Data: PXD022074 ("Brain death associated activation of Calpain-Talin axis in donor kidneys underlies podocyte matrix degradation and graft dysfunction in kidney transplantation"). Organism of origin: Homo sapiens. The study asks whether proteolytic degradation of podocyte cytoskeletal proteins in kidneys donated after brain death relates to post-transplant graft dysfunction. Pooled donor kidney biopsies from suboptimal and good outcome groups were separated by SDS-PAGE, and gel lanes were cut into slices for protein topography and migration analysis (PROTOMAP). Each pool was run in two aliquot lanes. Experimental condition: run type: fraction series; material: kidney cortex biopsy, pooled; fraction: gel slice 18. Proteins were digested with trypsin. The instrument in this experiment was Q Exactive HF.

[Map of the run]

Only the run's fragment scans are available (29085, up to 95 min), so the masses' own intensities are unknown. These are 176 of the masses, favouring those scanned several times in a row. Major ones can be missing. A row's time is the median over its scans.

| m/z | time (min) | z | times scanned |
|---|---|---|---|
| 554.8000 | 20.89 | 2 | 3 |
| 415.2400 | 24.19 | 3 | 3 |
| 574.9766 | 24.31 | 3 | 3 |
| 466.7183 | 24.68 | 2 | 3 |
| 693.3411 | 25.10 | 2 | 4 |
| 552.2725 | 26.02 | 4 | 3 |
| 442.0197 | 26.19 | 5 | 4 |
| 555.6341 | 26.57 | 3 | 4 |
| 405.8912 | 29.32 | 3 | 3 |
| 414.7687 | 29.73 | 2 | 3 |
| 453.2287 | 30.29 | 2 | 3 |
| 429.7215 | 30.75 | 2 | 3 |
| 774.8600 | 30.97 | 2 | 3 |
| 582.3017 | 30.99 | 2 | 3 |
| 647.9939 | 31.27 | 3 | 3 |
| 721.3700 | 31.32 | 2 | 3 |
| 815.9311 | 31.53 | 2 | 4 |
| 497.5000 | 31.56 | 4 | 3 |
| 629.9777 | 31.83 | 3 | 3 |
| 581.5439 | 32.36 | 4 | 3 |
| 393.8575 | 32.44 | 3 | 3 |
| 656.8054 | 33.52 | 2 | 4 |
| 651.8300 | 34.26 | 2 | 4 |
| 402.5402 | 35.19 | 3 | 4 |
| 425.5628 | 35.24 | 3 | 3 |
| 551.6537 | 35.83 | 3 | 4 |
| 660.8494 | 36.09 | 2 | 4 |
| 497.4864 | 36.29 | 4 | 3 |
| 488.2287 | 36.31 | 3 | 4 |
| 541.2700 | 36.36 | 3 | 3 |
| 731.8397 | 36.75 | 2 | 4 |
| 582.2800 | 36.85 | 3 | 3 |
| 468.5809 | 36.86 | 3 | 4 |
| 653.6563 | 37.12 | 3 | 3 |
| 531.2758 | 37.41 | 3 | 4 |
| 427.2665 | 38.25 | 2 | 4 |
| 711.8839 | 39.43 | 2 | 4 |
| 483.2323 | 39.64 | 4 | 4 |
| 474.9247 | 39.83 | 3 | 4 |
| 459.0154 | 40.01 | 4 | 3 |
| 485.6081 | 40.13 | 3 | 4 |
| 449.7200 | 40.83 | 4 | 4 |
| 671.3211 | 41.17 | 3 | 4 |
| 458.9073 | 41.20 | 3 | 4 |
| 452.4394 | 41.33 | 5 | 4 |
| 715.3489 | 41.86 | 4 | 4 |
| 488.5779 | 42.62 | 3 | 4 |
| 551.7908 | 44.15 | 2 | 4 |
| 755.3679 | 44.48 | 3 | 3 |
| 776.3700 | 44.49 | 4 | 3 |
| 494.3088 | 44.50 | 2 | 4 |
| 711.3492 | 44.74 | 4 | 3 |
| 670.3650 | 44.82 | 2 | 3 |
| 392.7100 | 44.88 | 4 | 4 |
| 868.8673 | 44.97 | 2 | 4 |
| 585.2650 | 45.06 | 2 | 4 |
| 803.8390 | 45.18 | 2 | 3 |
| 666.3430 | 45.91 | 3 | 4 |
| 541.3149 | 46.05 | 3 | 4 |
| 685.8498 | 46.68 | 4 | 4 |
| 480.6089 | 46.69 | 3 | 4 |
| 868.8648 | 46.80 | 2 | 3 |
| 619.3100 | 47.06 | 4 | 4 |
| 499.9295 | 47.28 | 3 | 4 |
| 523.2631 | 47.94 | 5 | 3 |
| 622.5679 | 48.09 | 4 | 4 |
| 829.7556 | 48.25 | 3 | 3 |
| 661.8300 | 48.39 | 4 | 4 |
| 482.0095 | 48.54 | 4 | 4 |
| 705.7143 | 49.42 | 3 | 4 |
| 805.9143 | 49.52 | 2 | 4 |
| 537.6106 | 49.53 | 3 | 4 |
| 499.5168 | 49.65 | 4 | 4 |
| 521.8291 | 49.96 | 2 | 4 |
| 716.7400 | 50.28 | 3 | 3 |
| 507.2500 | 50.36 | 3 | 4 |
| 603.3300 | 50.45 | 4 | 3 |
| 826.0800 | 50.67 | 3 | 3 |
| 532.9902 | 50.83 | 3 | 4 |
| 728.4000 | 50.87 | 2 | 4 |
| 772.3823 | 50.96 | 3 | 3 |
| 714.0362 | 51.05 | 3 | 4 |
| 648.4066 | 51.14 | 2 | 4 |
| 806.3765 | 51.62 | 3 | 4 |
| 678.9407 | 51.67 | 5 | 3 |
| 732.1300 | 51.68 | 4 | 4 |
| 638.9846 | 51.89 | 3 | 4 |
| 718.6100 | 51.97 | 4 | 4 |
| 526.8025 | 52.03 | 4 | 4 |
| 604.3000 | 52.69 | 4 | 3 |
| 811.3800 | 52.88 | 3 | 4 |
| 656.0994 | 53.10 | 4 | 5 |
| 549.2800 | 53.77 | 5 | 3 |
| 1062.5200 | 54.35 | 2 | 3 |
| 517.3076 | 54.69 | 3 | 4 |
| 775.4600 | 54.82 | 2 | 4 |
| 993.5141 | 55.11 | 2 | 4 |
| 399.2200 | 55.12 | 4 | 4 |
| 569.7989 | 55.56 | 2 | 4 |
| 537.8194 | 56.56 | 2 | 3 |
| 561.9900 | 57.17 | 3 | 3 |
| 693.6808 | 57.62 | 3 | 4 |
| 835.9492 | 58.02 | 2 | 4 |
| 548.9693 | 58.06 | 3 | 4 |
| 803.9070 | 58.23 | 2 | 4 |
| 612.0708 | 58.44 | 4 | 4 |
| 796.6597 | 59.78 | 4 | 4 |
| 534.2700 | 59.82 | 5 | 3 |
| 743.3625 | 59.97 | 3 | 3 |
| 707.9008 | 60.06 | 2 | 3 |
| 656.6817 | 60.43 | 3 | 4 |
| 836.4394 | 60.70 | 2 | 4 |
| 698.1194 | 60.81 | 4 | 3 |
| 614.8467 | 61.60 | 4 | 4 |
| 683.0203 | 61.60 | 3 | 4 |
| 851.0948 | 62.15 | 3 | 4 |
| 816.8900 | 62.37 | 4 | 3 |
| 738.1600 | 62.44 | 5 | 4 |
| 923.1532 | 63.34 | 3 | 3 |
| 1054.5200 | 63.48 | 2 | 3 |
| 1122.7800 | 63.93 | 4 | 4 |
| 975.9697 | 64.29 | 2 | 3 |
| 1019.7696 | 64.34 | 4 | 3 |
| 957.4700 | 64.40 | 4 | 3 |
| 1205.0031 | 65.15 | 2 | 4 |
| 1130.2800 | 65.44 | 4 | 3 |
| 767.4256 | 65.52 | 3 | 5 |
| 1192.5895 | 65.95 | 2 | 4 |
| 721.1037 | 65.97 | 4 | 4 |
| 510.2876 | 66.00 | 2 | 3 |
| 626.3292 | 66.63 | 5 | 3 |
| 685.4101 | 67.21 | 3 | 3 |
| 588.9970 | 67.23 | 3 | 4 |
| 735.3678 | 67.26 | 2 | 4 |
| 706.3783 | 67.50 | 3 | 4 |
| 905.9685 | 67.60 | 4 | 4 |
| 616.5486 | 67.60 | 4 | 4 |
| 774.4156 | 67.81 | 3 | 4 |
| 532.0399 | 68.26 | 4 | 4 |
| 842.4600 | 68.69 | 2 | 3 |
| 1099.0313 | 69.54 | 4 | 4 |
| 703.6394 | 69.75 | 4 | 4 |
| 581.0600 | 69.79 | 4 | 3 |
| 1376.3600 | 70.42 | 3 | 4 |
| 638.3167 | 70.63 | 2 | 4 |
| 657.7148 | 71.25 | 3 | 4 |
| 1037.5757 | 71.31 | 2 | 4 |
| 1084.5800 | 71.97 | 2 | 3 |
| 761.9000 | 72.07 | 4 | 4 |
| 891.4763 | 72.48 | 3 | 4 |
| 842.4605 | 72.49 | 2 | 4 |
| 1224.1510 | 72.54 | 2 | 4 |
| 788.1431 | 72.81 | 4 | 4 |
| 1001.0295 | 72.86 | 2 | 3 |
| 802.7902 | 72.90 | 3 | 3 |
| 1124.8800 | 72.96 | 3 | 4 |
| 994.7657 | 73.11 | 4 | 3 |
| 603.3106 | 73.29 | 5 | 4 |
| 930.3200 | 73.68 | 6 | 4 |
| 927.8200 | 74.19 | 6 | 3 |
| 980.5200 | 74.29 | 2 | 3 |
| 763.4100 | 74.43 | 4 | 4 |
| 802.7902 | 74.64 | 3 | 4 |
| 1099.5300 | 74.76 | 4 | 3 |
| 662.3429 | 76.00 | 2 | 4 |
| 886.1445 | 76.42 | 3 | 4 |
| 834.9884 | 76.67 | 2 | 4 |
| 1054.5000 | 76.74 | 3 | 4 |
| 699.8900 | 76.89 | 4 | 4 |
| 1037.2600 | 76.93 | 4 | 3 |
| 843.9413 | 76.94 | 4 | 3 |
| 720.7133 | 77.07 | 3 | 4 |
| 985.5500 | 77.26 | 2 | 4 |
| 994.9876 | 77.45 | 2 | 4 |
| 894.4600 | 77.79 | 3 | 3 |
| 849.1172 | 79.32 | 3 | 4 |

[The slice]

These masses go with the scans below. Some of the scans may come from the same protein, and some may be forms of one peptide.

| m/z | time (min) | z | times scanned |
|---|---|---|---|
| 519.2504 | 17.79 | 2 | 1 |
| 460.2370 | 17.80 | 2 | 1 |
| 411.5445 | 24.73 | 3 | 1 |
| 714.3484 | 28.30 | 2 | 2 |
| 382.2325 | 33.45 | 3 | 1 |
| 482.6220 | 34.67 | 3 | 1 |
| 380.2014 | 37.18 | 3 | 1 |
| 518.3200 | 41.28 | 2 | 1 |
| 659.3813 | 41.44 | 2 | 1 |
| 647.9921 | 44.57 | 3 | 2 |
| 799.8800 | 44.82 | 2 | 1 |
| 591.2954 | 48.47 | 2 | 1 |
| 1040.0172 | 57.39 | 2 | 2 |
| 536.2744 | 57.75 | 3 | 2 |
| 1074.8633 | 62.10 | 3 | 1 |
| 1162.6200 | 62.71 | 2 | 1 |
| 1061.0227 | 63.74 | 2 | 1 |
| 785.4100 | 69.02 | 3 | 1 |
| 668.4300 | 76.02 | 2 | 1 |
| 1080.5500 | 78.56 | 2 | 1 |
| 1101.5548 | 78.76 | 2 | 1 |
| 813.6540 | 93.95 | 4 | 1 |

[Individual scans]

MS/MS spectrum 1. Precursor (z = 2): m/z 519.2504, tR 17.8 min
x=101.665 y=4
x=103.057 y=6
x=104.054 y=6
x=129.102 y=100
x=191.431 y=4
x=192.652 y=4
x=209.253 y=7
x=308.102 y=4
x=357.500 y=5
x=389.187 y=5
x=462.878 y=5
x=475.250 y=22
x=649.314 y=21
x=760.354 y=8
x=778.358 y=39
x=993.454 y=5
ID: MKESSPSGSK (0.90)
Peak identities: [(104.054, "imm(M)"), (129.102, "y1-H2O"), (389.187, "b3"), (475.250, "y5"), (649.314, "y7"), (760.354, "y8-H2O"), (778.358, "y8")]

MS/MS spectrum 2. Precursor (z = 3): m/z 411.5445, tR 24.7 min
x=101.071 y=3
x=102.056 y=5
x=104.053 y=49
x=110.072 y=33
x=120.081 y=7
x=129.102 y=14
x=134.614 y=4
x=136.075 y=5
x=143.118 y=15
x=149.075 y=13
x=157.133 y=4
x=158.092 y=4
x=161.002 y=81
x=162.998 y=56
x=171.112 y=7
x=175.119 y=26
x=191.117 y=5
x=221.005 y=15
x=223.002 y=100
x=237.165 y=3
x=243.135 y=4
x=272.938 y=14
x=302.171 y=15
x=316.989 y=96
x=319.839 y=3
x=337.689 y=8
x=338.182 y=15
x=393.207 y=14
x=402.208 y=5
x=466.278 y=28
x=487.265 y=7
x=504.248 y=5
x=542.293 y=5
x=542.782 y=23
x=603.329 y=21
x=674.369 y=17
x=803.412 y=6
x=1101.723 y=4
ID: MQGLEAHKYR (0.99)
Source protein: Tricarboxylate transport protein, mitochondrial (SLC25A1, P53007)
Peak identities: [(101.071, "imm(Q)"), (102.056, "imm(E)"), (104.053, "imm(M)"), (110.072, "imm(H)"), (136.075, "imm(Y)"), (158.092, "y1-NH3"), (175.119, "y1"), (302.171, "y4++"), (337.689, "y5++"), (338.182, "y2"), (393.207, "y6-H2O++"), (402.208, "y6++"), (466.278, "y3"), (487.265, "y8++"), (542.293, "y9-H2O++"), (542.782, "y9-NH3++"), (603.329, "y4"), (674.369, "y5"), (803.412, "y6")]

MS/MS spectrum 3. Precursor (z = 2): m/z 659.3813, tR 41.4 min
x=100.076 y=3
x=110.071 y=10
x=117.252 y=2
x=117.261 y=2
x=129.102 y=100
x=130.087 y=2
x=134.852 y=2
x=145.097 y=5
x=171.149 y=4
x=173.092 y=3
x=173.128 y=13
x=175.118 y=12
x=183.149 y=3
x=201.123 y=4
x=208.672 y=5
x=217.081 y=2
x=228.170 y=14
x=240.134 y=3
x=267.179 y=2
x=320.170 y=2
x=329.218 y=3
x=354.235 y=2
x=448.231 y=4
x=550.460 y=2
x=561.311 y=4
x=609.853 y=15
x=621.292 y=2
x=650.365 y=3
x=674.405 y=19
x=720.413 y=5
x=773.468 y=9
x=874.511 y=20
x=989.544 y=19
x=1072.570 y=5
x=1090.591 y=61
ID: VKTDTVLILC(+57.02)R (0.99)
Source protein: Calcyclin-binding protein (CACYBP, Q9HB71)
Peak identities: [(173.128, "TV-CO internal"), (175.118, "y1"), (201.123, "TV internal"), (217.081, "TD internal"), (228.170, "b2"), (329.218, "b3"), (448.231, "y3"), (561.311, "y4"), (609.853, "y10++"), (650.365, "p-H2O++"), (674.405, "y5"), (773.468, "y6"), (874.511, "y7"), (989.544, "y8"), (1072.570, "y9-H2O"), (1090.591, "y9")]

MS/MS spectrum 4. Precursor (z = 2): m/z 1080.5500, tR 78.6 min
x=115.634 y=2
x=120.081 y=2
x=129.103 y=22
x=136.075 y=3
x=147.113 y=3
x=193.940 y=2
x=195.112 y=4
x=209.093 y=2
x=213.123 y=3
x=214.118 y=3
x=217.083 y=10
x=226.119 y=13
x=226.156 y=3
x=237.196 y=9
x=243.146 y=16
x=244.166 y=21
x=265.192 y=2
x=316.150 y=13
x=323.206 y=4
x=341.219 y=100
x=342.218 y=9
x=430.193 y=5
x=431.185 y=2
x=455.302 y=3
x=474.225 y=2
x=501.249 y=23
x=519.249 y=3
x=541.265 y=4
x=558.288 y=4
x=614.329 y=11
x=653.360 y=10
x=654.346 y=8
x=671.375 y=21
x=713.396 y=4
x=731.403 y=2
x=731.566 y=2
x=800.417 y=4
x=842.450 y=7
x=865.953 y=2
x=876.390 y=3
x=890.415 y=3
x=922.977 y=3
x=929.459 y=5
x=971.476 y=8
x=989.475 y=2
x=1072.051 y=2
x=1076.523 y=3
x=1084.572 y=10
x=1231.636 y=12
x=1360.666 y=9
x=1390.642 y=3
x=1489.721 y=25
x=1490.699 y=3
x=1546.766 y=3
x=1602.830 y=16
ID: TDVNKIEEFLEEVLC(+57.02)PPK (0.99)
Source protein: Chloride intracellular channel protein 4 (CLIC4, Q9Y696)
Peak identities: [(120.081, "imm(F)"), (129.103, "y1-H2O"), (147.113, "y1"), (195.112, "PP internal"), (214.118, "VN internal"), (217.083, "b2"), (226.156, "y2-H2O"), (243.146, "NK internal"), (244.166, "y2"), (316.150, "b3"), (323.206, "y3-H2O"), (341.219, "y3"), (430.193, "b4"), (501.249, "y4"), (519.249, "IEEF internal"), (541.265, "b5-NH3"), (558.288, "b5"), (614.329, "y5"), (653.360, "b6-H2O"), (654.346, "b6-NH3"), (671.375, "b6"), (713.396, "y6"), (800.417, "b7"), (842.450, "y7"), (865.953, "y14++"), (922.977, "y15++"), (929.459, "b8"), (971.476, "y8"), (1072.051, "p-NH3++"), (1076.523, "b9"), (1084.572, "y9"), (1231.636, "y10"), (1360.666, "y11"), (1489.721, "y12"), (1546.766, "b13"), (1602.830, "y13")]

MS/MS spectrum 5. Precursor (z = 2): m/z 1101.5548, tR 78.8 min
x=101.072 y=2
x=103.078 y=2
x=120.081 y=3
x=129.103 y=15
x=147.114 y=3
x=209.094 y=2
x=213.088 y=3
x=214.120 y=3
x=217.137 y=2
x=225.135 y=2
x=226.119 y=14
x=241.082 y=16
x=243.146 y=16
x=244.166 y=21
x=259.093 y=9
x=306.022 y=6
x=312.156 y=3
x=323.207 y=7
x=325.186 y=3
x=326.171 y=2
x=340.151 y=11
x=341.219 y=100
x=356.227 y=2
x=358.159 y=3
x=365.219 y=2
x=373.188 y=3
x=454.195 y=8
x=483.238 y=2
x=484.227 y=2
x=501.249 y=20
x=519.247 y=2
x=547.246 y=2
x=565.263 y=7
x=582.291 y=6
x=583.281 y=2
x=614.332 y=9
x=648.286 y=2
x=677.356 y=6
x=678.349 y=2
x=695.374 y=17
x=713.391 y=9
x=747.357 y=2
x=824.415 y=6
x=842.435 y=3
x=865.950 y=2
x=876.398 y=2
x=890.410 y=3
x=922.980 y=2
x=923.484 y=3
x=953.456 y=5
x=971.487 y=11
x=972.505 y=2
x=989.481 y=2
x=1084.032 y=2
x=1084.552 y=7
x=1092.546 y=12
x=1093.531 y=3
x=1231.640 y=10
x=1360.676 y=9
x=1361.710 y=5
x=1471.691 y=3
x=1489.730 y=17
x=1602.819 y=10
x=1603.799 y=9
Against scan 4, this peptide measures about 42.01 Da heavier. Recurring here: scan 4's y2, y3, y4, y5, y9, y13, y14++ and y15++. Shifted by that mass: that scan's b2 to 259.093, b3 to 358.159, b6 to 713.391, b7 to 842.435, b8 to 971.487.
ID: (+42.01)-TDVNKIEEFLEEVLC(+57.02)PPK (0.90)
Source protein: Chloride intracellular channel protein 4 (CLIC4, Q9Y696)
Peak identities: [(120.081, "imm(F)"), (129.103, "y1-H2O"), (147.114, "y1"), (214.120, "VN internal"), (241.082, "b2-H2O"), (243.146, "NK internal"), (244.166, "y2"), (259.093, "b2"), (323.207, "y3-H2O"), (340.151, "b3-H2O"), (341.219, "y3"), (356.227, "NKI internal"), (358.159, "b3"), (454.195, "b4-H2O"), (483.238, "y4-H2O"), (484.227, "y4-NH3"), (501.249, "y4"), (519.247, "IEEF internal"), (582.291, "b5-H2O"), (583.281, "b5-NH3"), (614.332, "y5"), (695.374, "b6-H2O"), (713.391, "b6"), (824.415, "b7-H2O"), (842.435, "b7"), (865.950, "y14++"), (922.980, "y15++"), (923.484, "y15++ iso1"), (953.456, "b8-H2O"), (971.487, "b8"), (972.505, "y16++"), (1084.552, "y9"), (1092.546, "p-H2O++"), (1231.640, "b10"), (1360.676, "b11"), (1471.691, "b12-H2O"), (1489.730, "b12"), (1602.819, "y13")]

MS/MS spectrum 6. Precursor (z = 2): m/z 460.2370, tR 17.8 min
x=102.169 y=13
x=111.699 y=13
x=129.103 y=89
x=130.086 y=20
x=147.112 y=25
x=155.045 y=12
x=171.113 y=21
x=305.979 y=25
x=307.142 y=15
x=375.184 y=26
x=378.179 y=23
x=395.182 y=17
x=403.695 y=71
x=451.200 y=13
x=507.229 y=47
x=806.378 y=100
ID: IGNKEAC(+57.02)K (0.99)
Source protein: Charged multivesicular body protein 2b (CHMP2B, Q9UQN3)
Peak identities: [(129.103, "y1-H2O"), (130.086, "y1-NH3"), (147.112, "y1"), (171.113, "b2"), (307.142, "y2"), (375.184, "y6++"), (378.179, "y3"), (395.182, "y7-NH3++"), (403.695, "y7++"), (507.229, "y4"), (806.378, "y7")]

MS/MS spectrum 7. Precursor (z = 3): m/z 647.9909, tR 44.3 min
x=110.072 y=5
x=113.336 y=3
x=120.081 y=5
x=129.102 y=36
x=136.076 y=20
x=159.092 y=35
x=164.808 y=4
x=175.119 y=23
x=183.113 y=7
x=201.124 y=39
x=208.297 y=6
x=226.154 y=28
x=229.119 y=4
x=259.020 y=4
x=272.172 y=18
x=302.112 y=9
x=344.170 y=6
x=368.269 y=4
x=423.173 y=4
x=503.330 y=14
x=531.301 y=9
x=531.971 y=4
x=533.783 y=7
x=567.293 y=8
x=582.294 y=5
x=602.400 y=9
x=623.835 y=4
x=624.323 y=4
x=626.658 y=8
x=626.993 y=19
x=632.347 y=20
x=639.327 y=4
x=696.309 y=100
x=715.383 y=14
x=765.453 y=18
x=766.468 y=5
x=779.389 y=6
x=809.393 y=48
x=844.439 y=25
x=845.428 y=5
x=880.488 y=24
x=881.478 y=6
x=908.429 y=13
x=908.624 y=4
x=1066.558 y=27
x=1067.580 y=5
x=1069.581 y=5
ID: YRNFDIPKEM(+15.99)TGIWR (0.99)
Source protein: Chloride intracellular channel protein 4 (CLIC4, Q9Y696)
Peak identities: [(120.081, "imm(F)"), (136.076, "imm(Y)"), (159.092, "imm(W)"), (175.119, "y1"), (201.124, "DI-CO internal"), (226.154, "PK internal"), (229.119, "DI internal"), (344.170, "y2-NH3"), (531.301, "y4"), (567.293, "y9++"), (582.294, "b9++"), (623.835, "y10++"), (626.658, "p-CH4SO+++"), (632.347, "y5"), (696.309, "b5"), (715.383, "y6-CH4SO"), (779.389, "y6"), (809.393, "b6"), (908.429, "y7"), (1069.581, "y9-CH4SO")]

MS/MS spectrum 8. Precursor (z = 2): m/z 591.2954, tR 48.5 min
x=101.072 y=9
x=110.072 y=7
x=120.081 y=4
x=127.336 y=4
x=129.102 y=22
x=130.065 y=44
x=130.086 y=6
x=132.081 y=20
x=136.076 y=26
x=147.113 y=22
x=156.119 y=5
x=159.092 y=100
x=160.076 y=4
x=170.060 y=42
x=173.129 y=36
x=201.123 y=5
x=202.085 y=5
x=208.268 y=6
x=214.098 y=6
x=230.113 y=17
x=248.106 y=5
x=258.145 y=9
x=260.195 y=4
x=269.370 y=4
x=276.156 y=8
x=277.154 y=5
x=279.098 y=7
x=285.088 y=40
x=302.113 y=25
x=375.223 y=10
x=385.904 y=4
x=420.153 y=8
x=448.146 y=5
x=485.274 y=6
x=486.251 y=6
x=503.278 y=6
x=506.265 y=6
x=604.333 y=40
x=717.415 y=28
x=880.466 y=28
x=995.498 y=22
ID: WDYLTQVEK (0.99)
Source protein: Calcyclin-binding protein (CACYBP, Q9HB71)
Peak identities: [(101.072, "imm(Q)"), (129.102, "y1-H2O"), (130.086, "y1-NH3"), (136.076, "imm(Y)"), (147.113, "y1"), (159.092, "imm(W)"), (230.113, "TQ internal"), (258.145, "y2-H2O"), (276.156, "y2"), (277.154, "YL internal"), (279.098, "DY internal"), (302.113, "b2"), (375.223, "y3"), (485.274, "y4-H2O"), (486.251, "y4-NH3"), (503.278, "y4"), (604.333, "y5"), (717.415, "y6"), (880.466, "y7"), (995.498, "y8")]

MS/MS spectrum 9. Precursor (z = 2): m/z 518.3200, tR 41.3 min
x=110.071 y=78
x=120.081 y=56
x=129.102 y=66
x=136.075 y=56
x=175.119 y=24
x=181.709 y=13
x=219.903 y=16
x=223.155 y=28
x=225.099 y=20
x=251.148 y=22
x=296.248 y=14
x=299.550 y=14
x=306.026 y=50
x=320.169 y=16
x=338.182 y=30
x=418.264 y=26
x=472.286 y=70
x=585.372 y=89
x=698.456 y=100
ID: LSHLLPSLR (0.99)
Source protein: Membrane progestin receptor alpha (PAQR7, Q86WK9)
Peak identities: [(110.071, "imm(H)"), (175.119, "y1"), (223.155, "HL-CO internal"), (225.099, "SH internal"), (251.148, "HL internal"), (320.169, "b3-H2O"), (338.182, "b3"), (418.264, "y7++"), (472.286, "y4"), (585.372, "y5"), (698.456, "y6")]

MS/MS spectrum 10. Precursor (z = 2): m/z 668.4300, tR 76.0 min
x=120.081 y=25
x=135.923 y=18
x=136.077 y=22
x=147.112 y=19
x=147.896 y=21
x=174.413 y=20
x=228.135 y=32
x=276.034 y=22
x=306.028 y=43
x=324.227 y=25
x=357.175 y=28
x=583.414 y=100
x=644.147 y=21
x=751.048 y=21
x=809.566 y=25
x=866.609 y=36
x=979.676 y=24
ID: LNELGLLPLLLK (0.90)
Source protein: Single-strand selective monofunctional uracil DNA glycosylase (SMUG1, Q53HV7)
Peak identities: [(147.112, "y1"), (228.135, "b2"), (324.227, "LLP internal"), (357.175, "b3"), (583.414, "y5"), (809.566, "y7"), (866.609, "y8"), (979.676, "y9")]

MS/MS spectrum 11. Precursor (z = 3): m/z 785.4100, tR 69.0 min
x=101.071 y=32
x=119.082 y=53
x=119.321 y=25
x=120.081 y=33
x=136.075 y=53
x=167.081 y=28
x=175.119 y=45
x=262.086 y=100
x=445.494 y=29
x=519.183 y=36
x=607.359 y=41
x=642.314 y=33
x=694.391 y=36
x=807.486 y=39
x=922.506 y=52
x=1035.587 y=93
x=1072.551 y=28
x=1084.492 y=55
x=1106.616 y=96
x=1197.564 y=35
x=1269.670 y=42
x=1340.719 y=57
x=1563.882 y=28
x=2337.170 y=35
ID: TC(+57.02)QEVPSVLAYALDISPVVHR (0.99)
Source protein: Membrane progestin receptor alpha (PAQR7, Q86WK9)
Peak identities: [(101.071, "imm(Q)"), (136.075, "imm(Y)"), (175.119, "y1"), (262.086, "b2"), (519.183, "b4"), (607.359, "y5"), (694.391, "y6"), (807.486, "y7"), (922.506, "y8"), (1035.587, "y9"), (1106.616, "y10"), (1269.670, "y11"), (1340.719, "y12")]

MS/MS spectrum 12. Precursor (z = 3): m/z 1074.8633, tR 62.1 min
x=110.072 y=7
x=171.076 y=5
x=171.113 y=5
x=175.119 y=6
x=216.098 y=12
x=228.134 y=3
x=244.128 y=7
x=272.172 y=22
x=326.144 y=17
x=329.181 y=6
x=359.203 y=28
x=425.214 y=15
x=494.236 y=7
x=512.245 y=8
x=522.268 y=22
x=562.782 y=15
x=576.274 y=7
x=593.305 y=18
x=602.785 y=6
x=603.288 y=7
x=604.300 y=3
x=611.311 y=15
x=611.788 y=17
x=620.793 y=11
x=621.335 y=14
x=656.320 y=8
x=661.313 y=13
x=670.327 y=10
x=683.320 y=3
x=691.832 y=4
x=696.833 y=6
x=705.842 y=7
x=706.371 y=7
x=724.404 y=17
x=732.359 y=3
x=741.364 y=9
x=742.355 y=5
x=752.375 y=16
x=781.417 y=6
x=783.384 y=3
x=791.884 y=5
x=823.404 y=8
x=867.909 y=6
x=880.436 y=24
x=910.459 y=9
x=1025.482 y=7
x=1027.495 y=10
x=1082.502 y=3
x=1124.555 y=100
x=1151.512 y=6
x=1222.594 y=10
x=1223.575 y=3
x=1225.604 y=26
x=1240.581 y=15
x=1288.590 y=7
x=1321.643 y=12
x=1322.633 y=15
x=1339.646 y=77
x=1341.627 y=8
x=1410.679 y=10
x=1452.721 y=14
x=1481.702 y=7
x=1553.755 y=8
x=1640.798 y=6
ID: none found

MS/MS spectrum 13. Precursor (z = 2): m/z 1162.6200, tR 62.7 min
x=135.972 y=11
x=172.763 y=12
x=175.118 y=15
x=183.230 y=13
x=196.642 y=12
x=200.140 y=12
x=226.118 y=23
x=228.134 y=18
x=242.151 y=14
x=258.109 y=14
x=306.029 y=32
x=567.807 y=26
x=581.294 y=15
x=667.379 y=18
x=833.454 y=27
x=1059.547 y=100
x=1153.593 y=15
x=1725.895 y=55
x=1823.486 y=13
ID: QVIQEPQLSLQPEPVFTVDR selected as M+1 (0.90)
Source protein: Membrane progestin receptor alpha (PAQR7, Q86WK9)
Peak identities: [(175.118, "y1"), (200.140, "a2"), (226.118, "PQ internal"), (228.134, "b2"), (242.151, "IQ internal"), (258.109, "QE internal"), (581.294, "b5-NH3"), (667.379, "PQLSLQ internal"), (833.454, "y7"), (1059.547, "y9"), (1153.593, "p-NH3++"), (1725.895, "y15")]

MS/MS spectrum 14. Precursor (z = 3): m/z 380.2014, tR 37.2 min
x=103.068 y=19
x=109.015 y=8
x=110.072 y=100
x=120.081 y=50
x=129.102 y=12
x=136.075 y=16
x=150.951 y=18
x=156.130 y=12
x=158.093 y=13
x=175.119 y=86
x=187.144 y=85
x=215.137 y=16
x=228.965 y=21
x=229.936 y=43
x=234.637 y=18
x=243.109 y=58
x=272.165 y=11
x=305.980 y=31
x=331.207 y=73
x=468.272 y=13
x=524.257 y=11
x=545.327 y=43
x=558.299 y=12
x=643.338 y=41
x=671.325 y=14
ID: YRGFFHGVR (0.99)
Source protein: Tricarboxylate transport protein, mitochondrial (SLC25A1, P53007)
Peak identities: [(110.072, "imm(H)"), (120.081, "imm(F)"), (136.075, "imm(Y)"), (158.093, "y1-NH3"), (175.119, "y1"), (234.637, "y4++"), (331.207, "y3"), (468.272, "y4"), (524.257, "b4"), (671.325, "b5")]

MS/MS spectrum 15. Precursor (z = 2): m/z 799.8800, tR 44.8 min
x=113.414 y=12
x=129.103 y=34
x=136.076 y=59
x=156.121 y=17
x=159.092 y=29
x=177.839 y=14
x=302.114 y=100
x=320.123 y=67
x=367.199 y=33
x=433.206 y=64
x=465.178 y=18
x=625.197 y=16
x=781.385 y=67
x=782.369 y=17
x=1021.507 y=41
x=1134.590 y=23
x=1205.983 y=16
Against scan 8, this peptide measures about 417.17 Da heavier. The peaks in common include scan 8's b2. Shifted by that mass: that scan's y5 to 1021.507 (y8 here), y6 to 1134.590 (y9 here).
ID: WDYLTQVEKEC(+57.02)K (0.90)
Source protein: Calcyclin-binding protein (CACYBP, Q9HB71)
Peak identities: [(129.103, "y1-H2O"), (136.076, "imm(Y)"), (159.092, "imm(W)"), (302.114, "b2"), (465.178, "b3"), (1021.507, "y8"), (1134.590, "y9")]

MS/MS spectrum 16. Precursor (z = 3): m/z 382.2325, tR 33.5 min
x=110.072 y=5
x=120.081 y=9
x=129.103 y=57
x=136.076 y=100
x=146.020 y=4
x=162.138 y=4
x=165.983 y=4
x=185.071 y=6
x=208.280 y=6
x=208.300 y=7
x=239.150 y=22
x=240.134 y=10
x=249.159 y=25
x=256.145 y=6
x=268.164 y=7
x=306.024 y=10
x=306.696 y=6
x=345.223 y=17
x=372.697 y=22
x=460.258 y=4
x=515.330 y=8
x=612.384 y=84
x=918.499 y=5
ID: YIQKPGLLGR (0.90)
Source protein: Membrane progestin receptor alpha (PAQR7, Q86WK9)
Peak identities: [(136.076, "imm(Y)"), (249.159, "a2"), (268.164, "PGL internal"), (306.696, "y6++"), (345.223, "y3"), (515.330, "y5"), (612.384, "y6")]

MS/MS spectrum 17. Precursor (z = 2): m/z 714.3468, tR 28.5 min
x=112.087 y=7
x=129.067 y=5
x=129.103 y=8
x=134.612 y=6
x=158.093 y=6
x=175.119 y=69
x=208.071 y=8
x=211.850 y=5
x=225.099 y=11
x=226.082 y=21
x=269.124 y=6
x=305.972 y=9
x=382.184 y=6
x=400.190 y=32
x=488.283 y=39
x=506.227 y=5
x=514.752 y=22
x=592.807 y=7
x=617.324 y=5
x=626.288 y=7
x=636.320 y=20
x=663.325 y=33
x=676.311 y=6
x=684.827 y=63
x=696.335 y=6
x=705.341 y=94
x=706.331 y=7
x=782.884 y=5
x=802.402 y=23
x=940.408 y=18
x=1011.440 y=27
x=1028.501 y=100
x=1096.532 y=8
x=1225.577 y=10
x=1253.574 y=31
ID: (+42.01)-NSRPEANEALER (0.90)
Source protein: Chloride intracellular channel protein 4 (CLIC4, Q9Y696)
Peak identities: [(112.087, "imm(R-NH3)"), (129.067, "a1"), (158.093, "y1-NH3"), (175.119, "y1"), (226.082, "b2-H2O"), (382.184, "b3-H2O"), (400.190, "b3"), (488.283, "y4"), (506.227, "b9++"), (514.752, "y9++"), (592.807, "y10++"), (617.324, "y5"), (626.288, "b5"), (636.320, "y11++"), (705.341, "p-H2O++"), (802.402, "y7"), (940.408, "b8"), (1011.440, "b9"), (1028.501, "y9"), (1225.577, "a11"), (1253.574, "b11")]

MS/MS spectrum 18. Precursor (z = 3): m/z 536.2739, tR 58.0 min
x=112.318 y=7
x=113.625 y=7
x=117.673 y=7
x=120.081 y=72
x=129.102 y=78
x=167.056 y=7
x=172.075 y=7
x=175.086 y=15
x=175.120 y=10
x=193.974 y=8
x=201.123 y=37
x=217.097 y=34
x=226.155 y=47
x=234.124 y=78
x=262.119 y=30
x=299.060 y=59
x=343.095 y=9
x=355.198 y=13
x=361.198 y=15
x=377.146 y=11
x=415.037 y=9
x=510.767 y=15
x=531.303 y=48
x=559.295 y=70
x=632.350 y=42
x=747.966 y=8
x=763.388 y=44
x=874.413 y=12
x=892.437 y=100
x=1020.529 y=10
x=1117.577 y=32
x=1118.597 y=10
Compared with scan 7, the neutral mass is about 335.15 Da lighter. Recurring here: that scan's y1, y4 and y5.
ID: NFDIPKEMTGIWR (0.99)
Source protein: Chloride intracellular channel protein 4 (CLIC4, Q9Y696)
Peak identities: [(120.081, "imm(F)"), (175.120, "y1"), (226.155, "PK internal"), (234.124, "a2"), (262.119, "b2"), (355.198, "PKE internal"), (361.198, "y2"), (377.146, "b3"), (510.767, "y8++"), (531.303, "y4"), (559.295, "y9++"), (632.350, "y5"), (763.388, "y6"), (874.413, "y7-H2O"), (892.437, "y7"), (1020.529, "y8"), (1117.577, "y9")]

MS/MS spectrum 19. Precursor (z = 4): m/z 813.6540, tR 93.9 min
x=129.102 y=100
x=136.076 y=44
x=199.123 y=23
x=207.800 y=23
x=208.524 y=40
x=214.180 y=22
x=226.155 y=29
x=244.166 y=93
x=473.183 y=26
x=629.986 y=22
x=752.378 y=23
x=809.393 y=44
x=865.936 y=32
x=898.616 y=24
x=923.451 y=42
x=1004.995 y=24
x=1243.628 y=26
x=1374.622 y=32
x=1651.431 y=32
ID: VKVWTSGQVEEYDLDADDINSRVEMKPK (0.60)
Source protein: Aquaporin-1 (AQP1, P29972), if the peptide is right
Peak identities: [(129.102, "y1-H2O"), (136.076, "imm(Y)"), (226.155, "y2-H2O"), (244.166, "y2"), (809.393, "y14++"), (865.936, "y15++"), (923.451, "y16++"), (1004.995, "y17++"), (1243.628, "b11")]

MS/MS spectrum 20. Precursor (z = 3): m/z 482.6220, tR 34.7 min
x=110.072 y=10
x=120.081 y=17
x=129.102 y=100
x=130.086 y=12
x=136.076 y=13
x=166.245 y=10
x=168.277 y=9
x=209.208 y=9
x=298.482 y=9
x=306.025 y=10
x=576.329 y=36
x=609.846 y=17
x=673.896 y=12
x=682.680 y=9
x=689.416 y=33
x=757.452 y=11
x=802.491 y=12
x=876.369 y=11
Against scan 3, the neutral mass is about 128.10 Da heavier. Shifted by that mass, divided by the ion's charge: scan 3's y3 to 576.329 (y4 here), y4 to 689.416 (y5 here), y5 to 802.491 (y6 here), y10++ to 673.896 (y11++ here).
ID: VKTDTVLILC(+57.02)RK (0.90)
Source protein: Calcyclin-binding protein (CACYBP, Q9HB71)
Peak identities: [(129.102, "y1-H2O"), (130.086, "y1-NH3"), (576.329, "y4"), (609.846, "y10++"), (673.896, "y11++"), (689.416, "y5"), (757.452, "b7"), (802.491, "y6")]

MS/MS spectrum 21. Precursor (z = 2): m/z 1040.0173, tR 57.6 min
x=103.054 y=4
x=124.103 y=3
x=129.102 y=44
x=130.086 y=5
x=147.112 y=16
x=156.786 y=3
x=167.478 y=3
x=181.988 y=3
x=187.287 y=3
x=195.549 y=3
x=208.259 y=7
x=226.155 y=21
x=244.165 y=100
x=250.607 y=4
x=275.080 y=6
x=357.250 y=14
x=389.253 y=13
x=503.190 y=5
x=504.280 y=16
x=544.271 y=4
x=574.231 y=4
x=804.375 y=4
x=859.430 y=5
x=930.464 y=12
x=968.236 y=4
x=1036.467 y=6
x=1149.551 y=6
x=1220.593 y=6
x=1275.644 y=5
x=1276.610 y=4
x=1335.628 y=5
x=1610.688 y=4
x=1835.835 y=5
ID: KFLDGNEMTLADC(+57.02)NLLPK (0.99)
Source protein: Chloride intracellular channel protein 4 (CLIC4, Q9Y696)
Peak identities: [(129.102, "y1-H2O"), (130.086, "y1-NH3"), (147.112, "y1"), (226.155, "y2-H2O"), (244.165, "y2"), (275.080, "C(+57.02)N internal"), (357.250, "y3"), (389.253, "b3"), (503.190, "DC(+57.02)NL internal"), (504.280, "b4"), (544.271, "b5-NH3"), (804.375, "b7"), (859.430, "y7"), (930.464, "y8"), (1036.467, "b9"), (1149.551, "b10"), (1220.593, "b11"), (1275.644, "y11"), (1335.628, "b12"), (1835.835, "b16")]

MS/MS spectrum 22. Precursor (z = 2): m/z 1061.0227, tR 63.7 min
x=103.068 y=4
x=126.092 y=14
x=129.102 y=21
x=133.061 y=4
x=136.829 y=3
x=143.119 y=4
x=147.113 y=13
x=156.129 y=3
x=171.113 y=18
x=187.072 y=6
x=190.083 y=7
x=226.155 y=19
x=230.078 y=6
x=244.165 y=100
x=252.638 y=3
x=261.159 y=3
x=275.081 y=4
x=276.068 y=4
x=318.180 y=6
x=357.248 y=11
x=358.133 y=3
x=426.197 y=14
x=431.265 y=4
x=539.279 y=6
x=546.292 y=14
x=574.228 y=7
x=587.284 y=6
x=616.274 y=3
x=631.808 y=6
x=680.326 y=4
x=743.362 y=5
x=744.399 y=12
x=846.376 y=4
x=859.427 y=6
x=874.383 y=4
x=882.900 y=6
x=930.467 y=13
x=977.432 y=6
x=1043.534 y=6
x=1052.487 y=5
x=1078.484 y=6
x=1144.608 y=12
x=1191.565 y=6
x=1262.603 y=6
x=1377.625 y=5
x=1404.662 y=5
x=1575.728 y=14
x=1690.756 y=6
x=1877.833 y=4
Against scan 21, this peptide measures about 42.01 Da heavier. Shared peaks include that scan's y1, y2, y3, y7 and y8. Shifted by that mass: scan 21's b3 to 431.265, b4 to 546.292, b9 to 1078.484, b10 to 1191.565, b11 to 1262.603.
ID: (+42.01)-KFLDGNEMTLADC(+57.02)NLLPK (0.90)
Source protein: Chloride intracellular channel protein 4 (CLIC4, Q9Y696)
Peak identities: [(129.102, "y1-H2O"), (143.119, "a1"), (147.113, "y1"), (171.113, "b1"), (187.072, "AD internal"), (226.155, "y2-H2O"), (244.165, "y2"), (261.159, "FL internal"), (275.081, "C(+57.02)N internal"), (318.180, "b2"), (357.248, "y3"), (431.265, "b3"), (546.292, "b4"), (587.284, "b10-H2O++"), (631.808, "b11++"), (680.326, "b12-H2O++"), (744.399, "y6"), (859.427, "y7"), (874.383, "b15-NH3++"), (882.900, "b15++"), (930.467, "y8"), (977.432, "b8"), (1052.487, "p-NH3++"), (1078.484, "b9"), (1144.608, "y10"), (1191.565, "b10"), (1262.603, "b11"), (1377.625, "b12"), (1404.662, "y12"), (1575.728, "y14"), (1690.756, "y15")]

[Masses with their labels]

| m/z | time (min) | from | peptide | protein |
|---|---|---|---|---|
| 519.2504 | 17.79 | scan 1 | MKESSPSGSK | - |
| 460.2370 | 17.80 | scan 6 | IGNKEAC(+57.02)K | CHMP2B |
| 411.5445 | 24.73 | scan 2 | MQGLEAHKYR | SLC25A1 |
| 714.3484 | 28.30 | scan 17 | (+42.01)-NSRPEANEALER | CLIC4 |
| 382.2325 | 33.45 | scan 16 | YIQKPGLLGR | PAQR7 |
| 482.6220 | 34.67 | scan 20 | VKTDTVLILC(+57.02)RK | CACYBP |
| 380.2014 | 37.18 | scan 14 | YRGFFHGVR | SLC25A1 |
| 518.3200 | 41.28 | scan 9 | LSHLLPSLR | PAQR7 |
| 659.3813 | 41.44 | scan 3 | VKTDTVLILC(+57.02)R | CACYBP |
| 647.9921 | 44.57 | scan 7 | YRNFDIPKEM(+15.99)TGIWR | CLIC4 |
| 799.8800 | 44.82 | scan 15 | WDYLTQVEKEC(+57.02)K | CACYBP |
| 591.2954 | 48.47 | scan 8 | WDYLTQVEK | CACYBP |
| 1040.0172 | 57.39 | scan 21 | KFLDGNEMTLADC(+57.02)NLLPK | CLIC4 |
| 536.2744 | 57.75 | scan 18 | NFDIPKEMTGIWR | CLIC4 |
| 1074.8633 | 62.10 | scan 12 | unassigned | - |
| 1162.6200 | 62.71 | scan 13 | QVIQEPQLSLQPEPVFTVDR selected as M+1 | PAQR7 |
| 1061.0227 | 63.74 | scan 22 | (+42.01)-KFLDGNEMTLADC(+57.02)NLLPK | CLIC4 |
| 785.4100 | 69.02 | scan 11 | TC(+57.02)QEVPSVLAYALDISPVVHR | PAQR7 |
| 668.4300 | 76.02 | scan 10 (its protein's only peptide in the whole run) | LNELGLLPLLLK | SMUG1 (rests on one peptide) |
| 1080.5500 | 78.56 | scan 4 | TDVNKIEEFLEEVLC(+57.02)PPK | CLIC4 |
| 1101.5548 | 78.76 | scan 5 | (+42.01)-TDVNKIEEFLEEVLC(+57.02)PPK | CLIC4 |
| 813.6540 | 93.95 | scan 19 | VKVWTSGQVEEYDLDADDINSRVEMKPK (uncertain) | AQP1, if the peptide is right |

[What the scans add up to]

- Scans 2 and 14: 2 peptides of Tricarboxylate transport protein, mitochondrial (SLC25A1, P53007). These scans cover residues 161-169 and 248-257 of its 311 residues.
- Scans 3, 8, 15 and 20: 4 peptides of Calcyclin-binding protein (CACYBP, Q9HB71). These scans cover residues 145-156 and 163-174 of its 228 residues.
- Scans 4, 5, 7, 17, 18, 21 and 22: 5 peptides of Chloride intracellular channel protein 4 (CLIC4, Q9Y696). These scans cover residues 86-103, 131-142, 177-194 and 205-219 of its 253 residues.
- Scans 9, 11, 13 and 16: 4 peptides of Membrane progestin receptor alpha (PAQR7, Q86WK9). These scans cover residues 7-35 and 194-224 of its 346 residues.